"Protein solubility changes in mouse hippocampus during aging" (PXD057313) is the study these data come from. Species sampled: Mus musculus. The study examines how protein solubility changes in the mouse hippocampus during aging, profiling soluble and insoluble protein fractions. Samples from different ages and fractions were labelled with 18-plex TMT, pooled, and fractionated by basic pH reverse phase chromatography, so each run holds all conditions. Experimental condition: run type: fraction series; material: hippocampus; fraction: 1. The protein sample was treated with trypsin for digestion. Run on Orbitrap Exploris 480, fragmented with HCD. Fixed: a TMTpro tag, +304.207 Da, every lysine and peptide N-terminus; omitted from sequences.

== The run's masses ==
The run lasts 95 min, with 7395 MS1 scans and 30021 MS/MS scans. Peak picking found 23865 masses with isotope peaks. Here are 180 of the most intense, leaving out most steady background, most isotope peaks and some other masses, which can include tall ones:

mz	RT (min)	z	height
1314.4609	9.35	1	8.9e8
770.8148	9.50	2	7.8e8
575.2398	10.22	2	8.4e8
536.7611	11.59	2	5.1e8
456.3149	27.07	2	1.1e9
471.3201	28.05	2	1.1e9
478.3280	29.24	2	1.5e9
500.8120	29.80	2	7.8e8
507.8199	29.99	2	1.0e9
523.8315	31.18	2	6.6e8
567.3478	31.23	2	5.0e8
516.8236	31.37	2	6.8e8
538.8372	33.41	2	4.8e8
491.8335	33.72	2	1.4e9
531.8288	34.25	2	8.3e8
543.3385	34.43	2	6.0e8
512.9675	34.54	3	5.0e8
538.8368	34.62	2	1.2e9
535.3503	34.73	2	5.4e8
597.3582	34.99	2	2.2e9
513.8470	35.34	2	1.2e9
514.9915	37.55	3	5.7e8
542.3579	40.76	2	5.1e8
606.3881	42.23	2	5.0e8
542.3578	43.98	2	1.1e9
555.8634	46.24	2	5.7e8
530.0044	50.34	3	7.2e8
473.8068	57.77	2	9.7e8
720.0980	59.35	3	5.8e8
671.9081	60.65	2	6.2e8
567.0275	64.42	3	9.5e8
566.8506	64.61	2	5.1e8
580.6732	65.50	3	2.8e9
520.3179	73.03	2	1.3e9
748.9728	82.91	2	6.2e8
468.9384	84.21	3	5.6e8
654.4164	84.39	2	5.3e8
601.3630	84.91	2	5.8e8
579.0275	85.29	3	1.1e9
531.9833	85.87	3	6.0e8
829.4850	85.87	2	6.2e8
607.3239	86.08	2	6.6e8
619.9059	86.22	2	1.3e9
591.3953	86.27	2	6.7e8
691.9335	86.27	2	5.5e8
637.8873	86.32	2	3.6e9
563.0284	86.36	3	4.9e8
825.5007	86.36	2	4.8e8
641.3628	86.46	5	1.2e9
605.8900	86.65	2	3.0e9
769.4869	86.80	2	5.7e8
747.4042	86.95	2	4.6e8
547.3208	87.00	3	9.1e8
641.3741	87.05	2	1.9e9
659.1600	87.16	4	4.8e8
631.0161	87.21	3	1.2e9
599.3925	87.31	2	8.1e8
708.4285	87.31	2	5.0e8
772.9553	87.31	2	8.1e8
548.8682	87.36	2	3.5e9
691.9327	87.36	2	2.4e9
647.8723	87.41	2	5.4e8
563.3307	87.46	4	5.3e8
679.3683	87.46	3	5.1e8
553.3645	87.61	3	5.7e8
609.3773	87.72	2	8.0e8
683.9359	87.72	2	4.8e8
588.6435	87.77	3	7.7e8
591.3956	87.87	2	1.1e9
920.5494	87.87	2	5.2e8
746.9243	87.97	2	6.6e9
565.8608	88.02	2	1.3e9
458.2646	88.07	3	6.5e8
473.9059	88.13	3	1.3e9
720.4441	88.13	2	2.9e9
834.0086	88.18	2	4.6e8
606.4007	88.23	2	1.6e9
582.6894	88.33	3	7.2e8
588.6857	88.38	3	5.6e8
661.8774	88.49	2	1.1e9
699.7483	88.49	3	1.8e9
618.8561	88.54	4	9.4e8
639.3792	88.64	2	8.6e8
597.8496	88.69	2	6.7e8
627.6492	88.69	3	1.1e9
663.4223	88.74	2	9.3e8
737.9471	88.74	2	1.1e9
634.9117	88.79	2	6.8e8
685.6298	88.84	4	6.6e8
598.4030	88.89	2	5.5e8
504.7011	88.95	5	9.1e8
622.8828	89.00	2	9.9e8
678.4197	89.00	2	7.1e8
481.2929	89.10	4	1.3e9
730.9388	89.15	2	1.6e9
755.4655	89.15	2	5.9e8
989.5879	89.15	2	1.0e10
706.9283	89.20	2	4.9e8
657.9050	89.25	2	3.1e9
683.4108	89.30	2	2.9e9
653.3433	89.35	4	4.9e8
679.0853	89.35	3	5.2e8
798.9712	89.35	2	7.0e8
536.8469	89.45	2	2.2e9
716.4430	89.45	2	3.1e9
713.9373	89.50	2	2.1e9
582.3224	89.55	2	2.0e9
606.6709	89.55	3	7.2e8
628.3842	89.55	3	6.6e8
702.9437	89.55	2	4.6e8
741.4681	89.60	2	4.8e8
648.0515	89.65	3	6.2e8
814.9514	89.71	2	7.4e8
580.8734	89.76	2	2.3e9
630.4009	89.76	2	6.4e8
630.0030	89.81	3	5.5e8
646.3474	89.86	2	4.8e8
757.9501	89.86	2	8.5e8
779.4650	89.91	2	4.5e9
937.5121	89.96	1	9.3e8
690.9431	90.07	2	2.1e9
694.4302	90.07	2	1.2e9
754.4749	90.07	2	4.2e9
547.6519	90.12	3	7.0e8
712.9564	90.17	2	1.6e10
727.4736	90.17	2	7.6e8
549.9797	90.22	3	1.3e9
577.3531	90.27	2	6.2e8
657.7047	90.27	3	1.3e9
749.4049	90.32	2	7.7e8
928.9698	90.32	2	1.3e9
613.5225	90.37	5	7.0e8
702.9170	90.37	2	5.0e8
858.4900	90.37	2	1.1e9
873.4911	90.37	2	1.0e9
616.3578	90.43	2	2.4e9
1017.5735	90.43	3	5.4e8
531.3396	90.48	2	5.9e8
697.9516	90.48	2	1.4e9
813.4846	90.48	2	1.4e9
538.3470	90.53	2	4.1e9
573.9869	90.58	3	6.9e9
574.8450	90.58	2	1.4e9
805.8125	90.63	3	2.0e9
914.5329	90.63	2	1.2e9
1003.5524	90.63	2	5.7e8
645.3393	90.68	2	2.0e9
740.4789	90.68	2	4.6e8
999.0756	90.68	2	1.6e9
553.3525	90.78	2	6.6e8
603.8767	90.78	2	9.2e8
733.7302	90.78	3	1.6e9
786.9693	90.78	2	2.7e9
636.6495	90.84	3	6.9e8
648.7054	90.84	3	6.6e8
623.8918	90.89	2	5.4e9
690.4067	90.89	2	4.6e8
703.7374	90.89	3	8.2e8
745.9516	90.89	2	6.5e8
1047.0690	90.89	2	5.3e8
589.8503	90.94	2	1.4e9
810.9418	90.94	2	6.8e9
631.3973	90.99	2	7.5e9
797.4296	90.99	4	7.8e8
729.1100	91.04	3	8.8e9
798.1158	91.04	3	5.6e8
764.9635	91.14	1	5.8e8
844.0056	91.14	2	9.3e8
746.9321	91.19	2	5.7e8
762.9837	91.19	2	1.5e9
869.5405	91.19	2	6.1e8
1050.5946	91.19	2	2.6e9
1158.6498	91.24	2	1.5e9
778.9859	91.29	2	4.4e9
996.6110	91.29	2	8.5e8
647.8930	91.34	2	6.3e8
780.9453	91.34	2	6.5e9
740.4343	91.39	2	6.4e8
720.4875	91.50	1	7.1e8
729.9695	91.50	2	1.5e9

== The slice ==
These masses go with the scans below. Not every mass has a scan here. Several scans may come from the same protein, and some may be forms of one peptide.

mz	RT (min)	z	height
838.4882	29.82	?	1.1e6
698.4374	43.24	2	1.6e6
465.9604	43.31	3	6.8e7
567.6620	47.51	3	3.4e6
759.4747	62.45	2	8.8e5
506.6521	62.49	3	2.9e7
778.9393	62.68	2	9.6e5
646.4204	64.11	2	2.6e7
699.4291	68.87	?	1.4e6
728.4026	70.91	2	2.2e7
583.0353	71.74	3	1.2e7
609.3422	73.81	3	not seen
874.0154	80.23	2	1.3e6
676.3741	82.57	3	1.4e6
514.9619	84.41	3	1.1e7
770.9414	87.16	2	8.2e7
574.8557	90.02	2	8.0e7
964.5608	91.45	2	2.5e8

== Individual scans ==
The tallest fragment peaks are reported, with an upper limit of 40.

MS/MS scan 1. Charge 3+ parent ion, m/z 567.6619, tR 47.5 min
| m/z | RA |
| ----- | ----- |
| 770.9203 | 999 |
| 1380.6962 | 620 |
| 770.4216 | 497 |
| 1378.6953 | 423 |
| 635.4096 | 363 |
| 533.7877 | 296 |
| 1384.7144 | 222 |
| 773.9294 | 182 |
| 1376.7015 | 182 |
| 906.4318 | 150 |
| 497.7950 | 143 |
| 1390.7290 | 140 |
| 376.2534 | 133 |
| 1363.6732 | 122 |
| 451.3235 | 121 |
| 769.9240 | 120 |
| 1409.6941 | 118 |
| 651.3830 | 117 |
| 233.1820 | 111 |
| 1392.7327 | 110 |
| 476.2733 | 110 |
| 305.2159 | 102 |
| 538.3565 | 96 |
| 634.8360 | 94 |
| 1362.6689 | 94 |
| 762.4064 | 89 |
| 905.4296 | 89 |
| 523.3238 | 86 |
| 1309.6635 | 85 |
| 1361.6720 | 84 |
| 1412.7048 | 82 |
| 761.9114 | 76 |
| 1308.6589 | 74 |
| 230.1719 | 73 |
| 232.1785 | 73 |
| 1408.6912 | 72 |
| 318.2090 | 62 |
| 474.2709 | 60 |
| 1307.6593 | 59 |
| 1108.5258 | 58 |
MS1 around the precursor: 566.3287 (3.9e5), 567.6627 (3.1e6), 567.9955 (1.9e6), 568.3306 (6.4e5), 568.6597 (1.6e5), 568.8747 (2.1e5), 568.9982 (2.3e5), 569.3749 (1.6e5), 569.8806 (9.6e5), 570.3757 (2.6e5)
Best candidate: AFQSGRDPSK
ID confidence: 99%
Protein: 480-kDa ankyrinG (Ank3, W6PPR4)
Peak identities:
| m/z | ion |
|---|---|
| 635.41 | y3 |
| 533.79 | b7(2+) |
| 376.25 | b1 |
| 451.32 | y1 |
| 651.38 | b3 |
| 476.27 | b6(2+) |
| 305.22 | whole tag |
| 538.36 | y2 |
| 523.32 | b2 |
| 318.21 | y3(2+) |

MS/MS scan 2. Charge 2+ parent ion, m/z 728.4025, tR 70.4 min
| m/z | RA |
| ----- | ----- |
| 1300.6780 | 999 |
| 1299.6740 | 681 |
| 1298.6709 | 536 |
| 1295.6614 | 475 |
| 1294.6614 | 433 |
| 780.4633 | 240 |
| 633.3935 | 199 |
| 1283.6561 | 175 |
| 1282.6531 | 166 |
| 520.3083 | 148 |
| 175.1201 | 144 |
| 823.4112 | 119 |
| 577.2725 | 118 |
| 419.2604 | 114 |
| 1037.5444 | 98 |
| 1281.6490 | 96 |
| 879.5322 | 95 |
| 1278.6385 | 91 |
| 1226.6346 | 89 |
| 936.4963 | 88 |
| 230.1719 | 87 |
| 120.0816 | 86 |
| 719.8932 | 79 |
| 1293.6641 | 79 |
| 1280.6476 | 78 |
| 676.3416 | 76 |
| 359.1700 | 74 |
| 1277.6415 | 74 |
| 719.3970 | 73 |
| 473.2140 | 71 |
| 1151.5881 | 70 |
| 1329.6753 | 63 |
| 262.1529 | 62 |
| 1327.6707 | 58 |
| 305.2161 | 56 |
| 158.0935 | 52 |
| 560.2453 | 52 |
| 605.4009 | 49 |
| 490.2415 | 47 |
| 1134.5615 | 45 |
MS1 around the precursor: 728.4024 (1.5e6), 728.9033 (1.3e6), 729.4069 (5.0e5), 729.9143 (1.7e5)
Best candidate: NTLFVSNNSR
ID confidence: 99%
Protein: Chronophin (Pdxp, P60487)
Peak identities:
| m/z | ion |
|---|---|
| 780.46 | b4 |
| 633.39 | b3 |
| 520.31 | b2 |
| 175.12 | y1 |
| 823.41 | y7 |
| 577.27 | y5 |
| 419.26 | b1 |
| 1037.54 | y9 |
| 879.53 | b5 |
| 936.50 | y8 |
| 120.08 | imm F |
| 719.89 | precursor-NH3(2+) |
| 676.34 | y6 |
| 359.17 | y3-NH3 |
| 719.40 | precursor-H2O(2+) |
| 473.21 | y4-NH3 |
| 262.15 | y2 |
| 305.22 | whole tag |
| 158.09 | y1-NH3 |
| 560.25 | y5-NH3 |
| 605.40 | a3 |
| 490.24 | y4 |

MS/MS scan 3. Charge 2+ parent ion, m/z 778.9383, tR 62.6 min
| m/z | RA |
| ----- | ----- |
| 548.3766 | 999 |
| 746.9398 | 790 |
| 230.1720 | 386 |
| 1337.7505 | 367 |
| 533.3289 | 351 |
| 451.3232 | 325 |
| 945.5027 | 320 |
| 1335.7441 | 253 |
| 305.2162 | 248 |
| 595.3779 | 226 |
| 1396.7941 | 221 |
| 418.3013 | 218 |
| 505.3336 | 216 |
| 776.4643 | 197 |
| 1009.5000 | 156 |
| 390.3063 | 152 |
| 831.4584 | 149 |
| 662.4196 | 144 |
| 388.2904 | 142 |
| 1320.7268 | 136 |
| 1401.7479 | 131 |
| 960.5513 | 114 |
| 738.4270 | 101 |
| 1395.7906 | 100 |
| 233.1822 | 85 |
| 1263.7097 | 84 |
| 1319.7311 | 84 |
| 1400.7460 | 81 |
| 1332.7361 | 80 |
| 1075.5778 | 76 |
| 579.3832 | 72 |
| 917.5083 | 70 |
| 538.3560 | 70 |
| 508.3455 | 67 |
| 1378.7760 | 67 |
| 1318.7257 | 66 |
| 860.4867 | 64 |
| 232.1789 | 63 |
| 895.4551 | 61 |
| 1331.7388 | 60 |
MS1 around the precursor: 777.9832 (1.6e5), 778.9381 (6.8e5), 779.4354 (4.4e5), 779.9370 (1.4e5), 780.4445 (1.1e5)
Best candidate: LDM(ox)TNNPK
ID confidence: 99%
Protein: Reticulon-3 (Rtn3, Q9ES97)
Peak identities:
| m/z | ion |
|---|---|
| 548.38 | y2 |
| 746.94 | precursor-CH4SO(2+) |
| 533.33 | b2 |
| 451.32 | y1 |
| 945.50 | b6-CH4SO |
| 305.22 | whole tag |
| 418.30 | b1 |
| 505.33 | a2 |
| 776.46 | y4 |
| 1009.50 | b6 |
| 390.31 | a1 |
| 831.46 | b5-CH4SO |
| 662.42 | y3 |
| 960.55 | y6-CH4SO |
| 1075.58 | y7-CH4SO |
| 860.49 | y5-NH3 |
| 895.46 | b5 |

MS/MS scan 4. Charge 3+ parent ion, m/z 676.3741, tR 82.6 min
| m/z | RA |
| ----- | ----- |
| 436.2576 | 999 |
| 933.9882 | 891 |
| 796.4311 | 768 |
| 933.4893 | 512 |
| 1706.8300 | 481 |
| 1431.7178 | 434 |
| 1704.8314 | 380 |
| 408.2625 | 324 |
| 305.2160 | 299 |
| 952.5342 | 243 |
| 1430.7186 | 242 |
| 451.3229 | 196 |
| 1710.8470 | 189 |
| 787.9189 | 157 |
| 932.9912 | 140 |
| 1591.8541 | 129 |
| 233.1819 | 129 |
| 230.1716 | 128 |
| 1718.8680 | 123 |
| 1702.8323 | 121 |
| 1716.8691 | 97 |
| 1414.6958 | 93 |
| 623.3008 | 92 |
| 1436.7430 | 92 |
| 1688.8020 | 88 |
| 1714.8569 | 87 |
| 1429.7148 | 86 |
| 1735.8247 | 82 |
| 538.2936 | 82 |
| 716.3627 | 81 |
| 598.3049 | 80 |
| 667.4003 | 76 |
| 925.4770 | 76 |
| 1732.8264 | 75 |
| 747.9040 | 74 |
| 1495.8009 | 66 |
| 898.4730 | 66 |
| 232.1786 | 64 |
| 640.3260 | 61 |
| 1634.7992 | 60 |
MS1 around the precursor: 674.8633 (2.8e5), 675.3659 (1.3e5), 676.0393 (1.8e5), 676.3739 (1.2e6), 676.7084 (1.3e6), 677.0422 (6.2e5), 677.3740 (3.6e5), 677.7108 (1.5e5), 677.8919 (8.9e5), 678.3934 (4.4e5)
Best candidate: MPPASMRPSTSEK
ID confidence: 90%
Protein: 480-kDa ankyrinG (Ank3, W6PPR4)
Peak identities:
| m/z | ion |
|---|---|
| 436.26 | b1 |
| 796.43 | y12(2+) |
| 408.26 | a1 |
| 305.22 | whole tag |
| 952.53 | y6 |
| 1430.72 | b11-NH3 |
| 451.32 | y1 |
| 787.92 | y12-NH3(2+) |
| 1591.85 | y12 |
| 538.29 | b7(2+) |
| 667.40 | y3 |
| 747.90 | y11(2+) |
| 640.33 | PPASMR internal |

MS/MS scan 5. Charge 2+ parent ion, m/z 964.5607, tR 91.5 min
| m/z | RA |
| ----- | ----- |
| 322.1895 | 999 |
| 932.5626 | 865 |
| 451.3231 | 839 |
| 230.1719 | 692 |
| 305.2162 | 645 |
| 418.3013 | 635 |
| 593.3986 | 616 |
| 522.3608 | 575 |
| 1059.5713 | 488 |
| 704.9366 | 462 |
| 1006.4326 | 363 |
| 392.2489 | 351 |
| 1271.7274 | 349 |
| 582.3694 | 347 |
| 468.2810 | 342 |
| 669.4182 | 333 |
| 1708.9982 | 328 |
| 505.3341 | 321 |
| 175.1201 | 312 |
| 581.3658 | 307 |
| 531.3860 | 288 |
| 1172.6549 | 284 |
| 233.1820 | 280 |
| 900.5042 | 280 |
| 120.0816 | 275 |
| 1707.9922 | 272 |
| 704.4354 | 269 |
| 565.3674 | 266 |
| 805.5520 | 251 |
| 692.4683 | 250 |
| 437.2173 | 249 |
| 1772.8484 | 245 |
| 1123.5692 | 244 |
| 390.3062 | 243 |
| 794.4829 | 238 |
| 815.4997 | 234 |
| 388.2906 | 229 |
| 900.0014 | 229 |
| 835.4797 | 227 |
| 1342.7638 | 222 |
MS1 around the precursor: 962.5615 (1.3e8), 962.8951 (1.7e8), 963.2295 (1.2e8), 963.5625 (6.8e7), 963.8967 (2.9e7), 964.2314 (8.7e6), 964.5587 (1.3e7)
Best candidate: SLGM(ox)AVEDLVAAK
ID confidence: 99%
Protein: Ketimine reductase mu-crystallin (Crym, O54983)
Peak identities:
| m/z | ion |
|---|---|
| 932.56 | precursor-CH4SO(2+) |
| 451.32 | y1 |
| 305.22 | whole tag |
| 593.40 | y3 |
| 522.36 | y2 |
| 1059.57 | b8-CH4SO |
| 392.25 | b1 |
| 1271.73 | b10-CH4SO |
| 505.33 | b2 |
| 1172.65 | b9-CH4SO |
| 805.55 | y5 |
| 692.47 | y4 |
| 1123.57 | b8 |
| 815.50 | b6-CH4SO |
| 1342.76 | b11-CH4SO |

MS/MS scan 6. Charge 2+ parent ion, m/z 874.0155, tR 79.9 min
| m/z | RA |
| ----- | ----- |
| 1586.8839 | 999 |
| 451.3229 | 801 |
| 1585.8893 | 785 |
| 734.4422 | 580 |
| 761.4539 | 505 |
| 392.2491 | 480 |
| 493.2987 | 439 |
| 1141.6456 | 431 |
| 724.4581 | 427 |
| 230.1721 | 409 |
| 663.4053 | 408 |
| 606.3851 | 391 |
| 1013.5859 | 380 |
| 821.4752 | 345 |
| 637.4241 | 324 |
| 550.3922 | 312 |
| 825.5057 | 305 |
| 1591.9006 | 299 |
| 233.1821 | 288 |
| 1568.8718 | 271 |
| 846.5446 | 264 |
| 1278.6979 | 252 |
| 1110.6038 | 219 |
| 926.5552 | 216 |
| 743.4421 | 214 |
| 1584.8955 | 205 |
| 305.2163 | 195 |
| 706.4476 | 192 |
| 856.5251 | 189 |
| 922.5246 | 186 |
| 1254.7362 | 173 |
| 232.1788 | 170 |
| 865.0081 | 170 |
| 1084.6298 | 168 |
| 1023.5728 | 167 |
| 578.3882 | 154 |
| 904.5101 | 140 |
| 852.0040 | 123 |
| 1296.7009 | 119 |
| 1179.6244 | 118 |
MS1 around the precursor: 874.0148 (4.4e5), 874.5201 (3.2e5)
Best candidate: STLGASTTSSVK
ID confidence: 99%
Protein: 480-kDa ankyrinG (Ank3, W6PPR4)
Peak identities:
| m/z | ion |
|---|---|
| 451.32 | y1 |
| 734.44 | b5 |
| 392.25 | b1 |
| 493.30 | b2 |
| 1141.65 | y9 |
| 724.46 | y4 |
| 663.41 | b4 |
| 606.39 | b3 |
| 1013.59 | y7 |
| 821.48 | b6 |
| 637.42 | y3 |
| 550.39 | y2 |
| 825.51 | y5 |
| 1278.70 | b11-H2O |
| 1110.60 | b9 |
| 926.56 | y6 |
| 305.22 | whole tag |
| 706.45 | y4-H2O |
| 922.52 | b7 |
| 1254.74 | y10 |
| 865.01 | precursor-H2O(2+) |
| 1084.63 | y8 |
| 1023.57 | b8 |
| 578.39 | a3 |
| 904.51 | b7-H2O |
| 1296.70 | b11 |
| 1179.62 | b10-H2O |

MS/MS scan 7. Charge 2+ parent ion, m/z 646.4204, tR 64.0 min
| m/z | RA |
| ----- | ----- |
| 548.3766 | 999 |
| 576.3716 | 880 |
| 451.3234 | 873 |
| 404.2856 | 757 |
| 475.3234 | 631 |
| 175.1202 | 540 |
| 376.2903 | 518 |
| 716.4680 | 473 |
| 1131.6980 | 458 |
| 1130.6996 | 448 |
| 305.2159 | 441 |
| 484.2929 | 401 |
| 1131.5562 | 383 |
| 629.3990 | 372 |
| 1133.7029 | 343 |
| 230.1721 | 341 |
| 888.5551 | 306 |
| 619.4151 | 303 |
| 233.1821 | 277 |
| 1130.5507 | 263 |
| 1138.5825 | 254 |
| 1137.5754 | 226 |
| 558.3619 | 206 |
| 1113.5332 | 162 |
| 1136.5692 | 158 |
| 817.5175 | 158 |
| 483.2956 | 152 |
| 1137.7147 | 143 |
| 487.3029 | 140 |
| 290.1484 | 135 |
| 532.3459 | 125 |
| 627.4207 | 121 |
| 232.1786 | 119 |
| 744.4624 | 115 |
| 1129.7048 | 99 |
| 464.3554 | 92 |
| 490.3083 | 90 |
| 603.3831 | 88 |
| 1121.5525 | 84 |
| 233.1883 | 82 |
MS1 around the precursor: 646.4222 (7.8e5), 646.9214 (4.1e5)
Best candidate: VATAPPK
ID confidence: 98%
Protein: 480-kDa ankyrinG (Ank3, W6PPR4)
Peak identities:
| m/z | ion |
|---|---|
| 548.38 | y2 |
| 576.37 | b3 |
| 451.32 | y1 |
| 404.29 | b1 |
| 475.32 | b2 |
| 376.29 | a1 |
| 716.47 | y4 |
| 305.22 | whole tag |
| 629.40 | b4-H2O |
| 888.56 | y6 |
| 558.36 | b3-H2O |
| 817.52 | y5 |
| 627.42 | y3-H2O |
| 744.46 | b5 |

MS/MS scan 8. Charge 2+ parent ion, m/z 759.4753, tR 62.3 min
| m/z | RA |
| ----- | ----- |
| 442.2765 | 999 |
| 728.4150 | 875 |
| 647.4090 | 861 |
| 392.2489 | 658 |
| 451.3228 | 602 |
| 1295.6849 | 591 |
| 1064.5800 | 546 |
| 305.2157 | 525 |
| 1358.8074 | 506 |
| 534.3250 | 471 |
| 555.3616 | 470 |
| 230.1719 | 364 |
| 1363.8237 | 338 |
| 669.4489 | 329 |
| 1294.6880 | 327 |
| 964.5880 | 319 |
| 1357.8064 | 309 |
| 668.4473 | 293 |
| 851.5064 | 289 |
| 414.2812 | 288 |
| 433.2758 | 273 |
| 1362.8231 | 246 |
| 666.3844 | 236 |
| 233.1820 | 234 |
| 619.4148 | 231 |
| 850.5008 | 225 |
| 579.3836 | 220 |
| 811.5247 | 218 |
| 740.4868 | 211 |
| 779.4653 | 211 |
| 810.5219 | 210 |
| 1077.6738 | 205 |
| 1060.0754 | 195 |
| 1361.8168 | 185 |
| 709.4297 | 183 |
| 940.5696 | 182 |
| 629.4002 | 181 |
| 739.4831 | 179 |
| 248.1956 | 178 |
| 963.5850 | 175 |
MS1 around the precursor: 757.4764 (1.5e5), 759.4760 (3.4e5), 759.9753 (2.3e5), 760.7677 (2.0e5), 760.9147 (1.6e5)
Best candidate: HILAAEQK
ID confidence: 99%
Protein: Exocyst complex component 5 (Exoc5, Q3TPX4)
Peak identities:
| m/z | ion |
|---|---|
| 442.28 | b1 |
| 451.32 | y1 |
| 305.22 | whole tag |
| 555.36 | b2 |
| 668.45 | b3 |
| 414.28 | a1 |
| 850.50 | y5 |
| 579.38 | y2 |
| 811.52 | b5 isotope |
| 779.47 | y4 |
| 810.52 | b5 |
| 739.48 | b4 |
| 963.59 | y6 |

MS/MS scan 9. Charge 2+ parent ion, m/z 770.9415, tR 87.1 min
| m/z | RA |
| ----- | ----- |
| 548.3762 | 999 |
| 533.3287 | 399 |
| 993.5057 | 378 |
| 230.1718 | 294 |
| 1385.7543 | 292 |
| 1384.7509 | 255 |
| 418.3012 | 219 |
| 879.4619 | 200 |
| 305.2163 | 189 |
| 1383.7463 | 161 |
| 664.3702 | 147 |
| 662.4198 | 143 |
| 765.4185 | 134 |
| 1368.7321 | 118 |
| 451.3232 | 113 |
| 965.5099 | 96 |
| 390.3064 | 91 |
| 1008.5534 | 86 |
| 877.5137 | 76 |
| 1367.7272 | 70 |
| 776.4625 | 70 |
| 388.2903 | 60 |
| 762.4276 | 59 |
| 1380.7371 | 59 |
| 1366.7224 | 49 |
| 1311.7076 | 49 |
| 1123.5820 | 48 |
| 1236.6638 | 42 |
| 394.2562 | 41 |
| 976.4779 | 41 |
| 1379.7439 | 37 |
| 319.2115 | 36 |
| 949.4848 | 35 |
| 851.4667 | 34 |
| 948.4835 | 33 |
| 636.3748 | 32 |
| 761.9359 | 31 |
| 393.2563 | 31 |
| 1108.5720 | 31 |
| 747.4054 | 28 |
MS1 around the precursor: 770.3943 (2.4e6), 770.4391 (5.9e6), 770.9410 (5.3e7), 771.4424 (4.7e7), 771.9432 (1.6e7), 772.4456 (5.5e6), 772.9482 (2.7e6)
Compared with scan 3, this peptide measures about 15.99 Da lighter. Shared peaks include that scan's b1, b2, y1, y2, y3 and y4. Moved by the same mass: that scan's b5 to 879.46, b6 to 993.51.
Best candidate: LDMTNNPK
ID confidence: 99%
Protein: Reticulon-3 (Rtn3, Q9ES97)
Peak identities:
| m/z | ion |
|---|---|
| 548.38 | y2 |
| 533.33 | b2 |
| 993.51 | b6 |
| 418.30 | b1 |
| 879.46 | b5 |
| 305.22 | whole tag |
| 664.37 | b3 |
| 662.42 | y3 |
| 765.42 | b4 |
| 451.32 | y1 |
| 965.51 | a6 |
| 390.31 | a1 |
| 1008.55 | y6 |
| 877.51 | y5 |
| 776.46 | y4 |
| 762.43 | precursor-NH3(2+) |
| 1123.58 | y7 |
| 976.48 | b6-NH3 |
| 851.47 | a5 |
| 636.37 | a3 |
| 761.94 | precursor-H2O(2+) |
| 747.41 | b4-H2O |

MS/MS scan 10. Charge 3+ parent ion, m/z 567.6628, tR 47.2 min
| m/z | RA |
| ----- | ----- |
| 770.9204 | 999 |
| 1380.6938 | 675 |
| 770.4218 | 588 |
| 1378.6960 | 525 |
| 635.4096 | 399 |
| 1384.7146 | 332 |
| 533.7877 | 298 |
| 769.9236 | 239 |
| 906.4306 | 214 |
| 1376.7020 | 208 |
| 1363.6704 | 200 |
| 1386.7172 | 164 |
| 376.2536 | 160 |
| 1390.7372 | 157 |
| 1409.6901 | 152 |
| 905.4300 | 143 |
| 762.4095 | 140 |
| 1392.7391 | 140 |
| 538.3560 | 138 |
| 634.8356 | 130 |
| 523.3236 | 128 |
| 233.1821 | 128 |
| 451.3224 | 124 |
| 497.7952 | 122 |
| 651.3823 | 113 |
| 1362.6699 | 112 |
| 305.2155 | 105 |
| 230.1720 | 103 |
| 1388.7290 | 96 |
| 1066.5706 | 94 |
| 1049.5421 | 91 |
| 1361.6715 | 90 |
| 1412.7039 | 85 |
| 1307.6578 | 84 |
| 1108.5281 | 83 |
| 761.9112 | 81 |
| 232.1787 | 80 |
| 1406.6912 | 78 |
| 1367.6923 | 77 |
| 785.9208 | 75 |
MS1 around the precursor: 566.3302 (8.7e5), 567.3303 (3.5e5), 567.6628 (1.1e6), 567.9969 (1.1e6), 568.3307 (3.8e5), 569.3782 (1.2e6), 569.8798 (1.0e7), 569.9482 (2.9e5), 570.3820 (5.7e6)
The same precursor as scan 1 and at about the same time. The peaks in common include that scan's b1, b2, b3, b7(2+), y1, y2 and y3.
Best candidate: AFQSGRDPSK
ID confidence: 99%
Protein: 480-kDa ankyrinG (Ank3, W6PPR4)
Peak identities:
| m/z | ion |
|---|---|
| 635.41 | y3 |
| 533.79 | b7(2+) |
| 376.25 | b1 |
| 538.36 | y2 |
| 523.32 | b2 |
| 451.32 | y1 |
| 651.38 | b3 |
| 305.22 | whole tag |
| 1066.57 | b7 |
| 1049.54 | b7-NH3 |

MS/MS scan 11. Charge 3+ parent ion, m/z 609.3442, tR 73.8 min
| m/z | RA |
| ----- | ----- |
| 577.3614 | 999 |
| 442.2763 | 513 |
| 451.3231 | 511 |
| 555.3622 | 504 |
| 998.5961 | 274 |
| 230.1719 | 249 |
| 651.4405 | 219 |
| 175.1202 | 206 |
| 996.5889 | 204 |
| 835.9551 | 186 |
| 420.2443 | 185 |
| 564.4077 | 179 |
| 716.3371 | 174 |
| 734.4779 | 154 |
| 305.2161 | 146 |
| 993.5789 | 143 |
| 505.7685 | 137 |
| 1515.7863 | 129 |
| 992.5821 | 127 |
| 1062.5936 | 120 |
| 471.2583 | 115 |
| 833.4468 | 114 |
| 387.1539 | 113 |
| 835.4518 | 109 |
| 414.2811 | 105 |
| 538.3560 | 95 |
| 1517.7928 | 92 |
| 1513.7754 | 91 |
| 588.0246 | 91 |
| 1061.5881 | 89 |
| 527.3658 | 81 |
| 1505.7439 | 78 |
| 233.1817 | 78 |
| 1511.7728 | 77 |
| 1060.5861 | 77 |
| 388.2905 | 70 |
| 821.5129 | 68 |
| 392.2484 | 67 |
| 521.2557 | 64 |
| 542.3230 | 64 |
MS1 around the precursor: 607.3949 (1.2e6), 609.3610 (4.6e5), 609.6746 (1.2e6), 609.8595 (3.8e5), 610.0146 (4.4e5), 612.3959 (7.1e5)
Best candidate: HLPSSDSM(ox)SLK
ID confidence: 99%
Protein: Signal recognition particle subunit SRP72 (Srp72, F8VQC1)
Peak identities:
| m/z | ion |
|---|---|
| 442.28 | b1 |
| 451.32 | y1 |
| 555.36 | b2 |
| 651.44 | y3 |
| 564.41 | y2 |
| 734.48 | y4-CH4SO |
| 305.22 | whole tag |
| 505.77 | b7-H2O(2+) |
| 471.26 | b6(2+) |
| 387.15 | PSSD internal |
| 414.28 | a1 |
| 527.37 | a2 |
| 821.51 | y5-CH4SO |

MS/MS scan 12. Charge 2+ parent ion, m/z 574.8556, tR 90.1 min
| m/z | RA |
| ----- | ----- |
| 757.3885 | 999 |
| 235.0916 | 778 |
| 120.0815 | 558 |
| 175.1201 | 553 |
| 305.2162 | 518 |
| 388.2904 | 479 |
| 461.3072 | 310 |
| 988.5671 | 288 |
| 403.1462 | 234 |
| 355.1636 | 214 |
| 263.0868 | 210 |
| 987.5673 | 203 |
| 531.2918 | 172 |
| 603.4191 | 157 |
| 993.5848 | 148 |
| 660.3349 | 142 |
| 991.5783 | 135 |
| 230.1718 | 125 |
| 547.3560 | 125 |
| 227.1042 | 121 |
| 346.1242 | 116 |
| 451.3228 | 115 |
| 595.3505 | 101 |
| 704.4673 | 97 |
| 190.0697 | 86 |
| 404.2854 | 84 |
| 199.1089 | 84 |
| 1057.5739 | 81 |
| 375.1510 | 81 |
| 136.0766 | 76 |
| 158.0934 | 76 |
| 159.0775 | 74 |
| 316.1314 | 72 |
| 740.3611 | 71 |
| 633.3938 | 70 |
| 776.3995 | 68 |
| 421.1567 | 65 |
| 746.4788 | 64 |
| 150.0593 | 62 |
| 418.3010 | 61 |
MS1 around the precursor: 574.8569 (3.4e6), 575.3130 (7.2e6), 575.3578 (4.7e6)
Best candidate: LTGGLLDR
ID confidence: 90%
Protein: 480-kDa ankyrinG (Ank3, W6PPR4)
Peak identities:
| m/z | ion |
|---|---|
| 175.12 | y1 |
| 305.22 | whole tag |
| 158.09 | y1-NH3 |
| 633.39 | b4 |
| 746.48 | b5 |
| 418.30 | b1 |

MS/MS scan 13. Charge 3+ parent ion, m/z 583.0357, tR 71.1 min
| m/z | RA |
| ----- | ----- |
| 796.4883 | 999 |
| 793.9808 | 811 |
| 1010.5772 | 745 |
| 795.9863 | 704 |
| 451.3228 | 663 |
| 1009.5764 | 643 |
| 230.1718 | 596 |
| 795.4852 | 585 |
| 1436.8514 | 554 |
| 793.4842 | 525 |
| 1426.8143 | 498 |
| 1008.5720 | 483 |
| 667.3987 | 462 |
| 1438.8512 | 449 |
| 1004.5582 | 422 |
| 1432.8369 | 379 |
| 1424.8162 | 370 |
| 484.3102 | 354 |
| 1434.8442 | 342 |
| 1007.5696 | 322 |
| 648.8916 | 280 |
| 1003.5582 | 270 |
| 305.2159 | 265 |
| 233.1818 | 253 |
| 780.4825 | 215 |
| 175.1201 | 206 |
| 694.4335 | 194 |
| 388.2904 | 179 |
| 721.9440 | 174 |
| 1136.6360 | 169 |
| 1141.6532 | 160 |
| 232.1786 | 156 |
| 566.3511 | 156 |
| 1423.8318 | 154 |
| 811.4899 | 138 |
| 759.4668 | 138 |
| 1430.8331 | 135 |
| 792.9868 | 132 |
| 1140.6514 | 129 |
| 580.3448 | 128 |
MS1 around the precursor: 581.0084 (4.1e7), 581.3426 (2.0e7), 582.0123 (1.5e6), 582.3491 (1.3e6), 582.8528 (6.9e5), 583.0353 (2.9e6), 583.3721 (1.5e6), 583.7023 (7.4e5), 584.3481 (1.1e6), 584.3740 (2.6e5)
Best candidate: KTEITDK
ID confidence: 99%
Protein: RuvB-like 1 (Ruvbl1, P60122)
Peak identities:
| m/z | ion |
|---|---|
| 1010.58 | y6 |
| 451.32 | y1 |
| 667.40 | y3 |
| 484.31 | b3(2+) |
| 648.89 | b6(2+) |
| 305.22 | whole tag |
| 780.48 | y4 |
| 566.35 | y2 |

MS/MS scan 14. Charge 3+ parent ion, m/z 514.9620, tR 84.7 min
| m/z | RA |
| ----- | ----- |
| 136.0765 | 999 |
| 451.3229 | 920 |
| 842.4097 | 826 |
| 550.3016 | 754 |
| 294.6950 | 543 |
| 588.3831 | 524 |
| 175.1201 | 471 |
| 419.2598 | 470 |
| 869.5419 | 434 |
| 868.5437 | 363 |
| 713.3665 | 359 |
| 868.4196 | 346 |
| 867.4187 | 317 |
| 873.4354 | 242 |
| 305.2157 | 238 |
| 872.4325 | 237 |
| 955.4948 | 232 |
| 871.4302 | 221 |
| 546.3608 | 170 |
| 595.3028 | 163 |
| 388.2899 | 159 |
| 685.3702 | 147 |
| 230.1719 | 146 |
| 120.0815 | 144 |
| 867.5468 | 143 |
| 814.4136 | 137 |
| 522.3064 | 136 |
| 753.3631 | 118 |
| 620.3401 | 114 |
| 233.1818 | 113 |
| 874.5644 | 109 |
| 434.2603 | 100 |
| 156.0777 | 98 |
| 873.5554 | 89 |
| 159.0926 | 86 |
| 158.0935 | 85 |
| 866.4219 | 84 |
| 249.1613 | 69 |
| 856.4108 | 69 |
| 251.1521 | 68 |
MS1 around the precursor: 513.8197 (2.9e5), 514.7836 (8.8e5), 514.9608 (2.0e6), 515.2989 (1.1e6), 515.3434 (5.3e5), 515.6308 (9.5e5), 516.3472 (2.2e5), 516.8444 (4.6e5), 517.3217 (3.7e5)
Best candidate: NMYELHK
ID confidence: 99%
Protein: Eukaryotic translation initiation factor 3 subunit F (Eif3f, Q9DCH4)
Peak identities:
| m/z | ion |
|---|---|
| 136.08 | imm Y |
| 451.32 | y1 |
| 842.41 | b4 |
| 550.30 | b2 |
| 294.70 | y2(2+) |
| 588.38 | y2 |
| 419.26 | b1 |
| 713.37 | b3 |
| 305.22 | whole tag |
| 955.49 | b5 |
| 685.37 | a3 |
| 814.41 | a4 |
| 522.31 | a2 |
| 251.15 | LH internal |

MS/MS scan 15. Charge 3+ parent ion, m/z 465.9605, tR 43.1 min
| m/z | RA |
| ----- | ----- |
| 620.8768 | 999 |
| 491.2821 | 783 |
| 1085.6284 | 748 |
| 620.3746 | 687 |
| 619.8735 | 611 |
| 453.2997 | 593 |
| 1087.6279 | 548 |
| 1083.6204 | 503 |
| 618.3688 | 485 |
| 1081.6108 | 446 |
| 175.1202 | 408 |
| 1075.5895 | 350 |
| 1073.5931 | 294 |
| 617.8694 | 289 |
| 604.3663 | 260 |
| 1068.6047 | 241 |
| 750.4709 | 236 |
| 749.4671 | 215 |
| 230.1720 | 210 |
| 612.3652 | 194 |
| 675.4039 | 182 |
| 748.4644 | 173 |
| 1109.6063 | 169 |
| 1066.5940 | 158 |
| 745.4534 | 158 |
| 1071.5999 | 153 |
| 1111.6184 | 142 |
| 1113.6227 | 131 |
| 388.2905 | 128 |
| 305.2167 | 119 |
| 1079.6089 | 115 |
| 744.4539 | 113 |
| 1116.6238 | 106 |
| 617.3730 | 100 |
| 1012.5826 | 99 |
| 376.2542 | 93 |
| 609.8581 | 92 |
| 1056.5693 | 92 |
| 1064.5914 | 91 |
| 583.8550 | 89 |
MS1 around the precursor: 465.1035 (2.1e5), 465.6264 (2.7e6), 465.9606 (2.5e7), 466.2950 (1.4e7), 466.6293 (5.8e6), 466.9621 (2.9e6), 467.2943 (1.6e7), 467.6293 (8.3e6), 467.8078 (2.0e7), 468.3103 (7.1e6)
Best candidate: ADLANKR
ID confidence: 98%
Protein: Ras-related protein Rab-5A (Rab5a, Q9CQD1) (or a close relative)
Peak identities:
| m/z | ion |
|---|---|
| 491.28 | b2 |
| 453.30 | y5(2+) |
| 175.12 | y1 |
| 604.37 | b3 |
| 675.40 | b4 |
| 305.22 | whole tag |
| 376.25 | b1 |

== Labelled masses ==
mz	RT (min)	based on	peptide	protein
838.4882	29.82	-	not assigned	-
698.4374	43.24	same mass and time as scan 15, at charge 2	ADLANKR	Rab5a (or a close relative)
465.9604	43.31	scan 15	ADLANKR	Rab5a (or a close relative)
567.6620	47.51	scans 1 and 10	AFQSGRDPSK	Ank3
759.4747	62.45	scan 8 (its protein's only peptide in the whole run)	HILAAEQK	Exoc5 (rests on one peptide)
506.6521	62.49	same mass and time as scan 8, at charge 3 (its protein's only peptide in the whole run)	HILAAEQK	Exoc5 (rests on one peptide)
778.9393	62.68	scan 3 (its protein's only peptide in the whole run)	LDM(ox)TNNPK	Rtn3 (rests on one peptide)
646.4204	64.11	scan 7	VATAPPK	Ank3
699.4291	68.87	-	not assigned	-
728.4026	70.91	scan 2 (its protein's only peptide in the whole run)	NTLFVSNNSR	Pdxp (rests on one peptide)
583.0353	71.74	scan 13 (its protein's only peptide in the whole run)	KTEITDK	Ruvbl1 (rests on one peptide)
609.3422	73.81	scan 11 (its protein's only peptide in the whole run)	HLPSSDSM(ox)SLK	Srp72 (rests on one peptide)
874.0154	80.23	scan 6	STLGASTTSSVK	Ank3
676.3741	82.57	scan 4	MPPASMRPSTSEK	Ank3
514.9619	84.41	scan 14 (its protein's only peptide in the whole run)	NMYELHK	Eif3f (rests on one peptide)
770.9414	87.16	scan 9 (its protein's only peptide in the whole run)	LDMTNNPK	Rtn3 (rests on one peptide)
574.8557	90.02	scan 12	LTGGLLDR	Ank3
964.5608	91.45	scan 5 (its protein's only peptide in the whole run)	SLGM(ox)AVEDLVAAK	Crym (rests on one peptide)

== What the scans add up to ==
- Scans 1, 4, 6, 7, 10 and 12: 5 peptides of 480-kDa ankyrinG (Ank3, W6PPR4). These scans cover residues 1550-1561, 2071-2083, 2269-2278, 2496-2502 and 4173-4180 of its 4332 residues.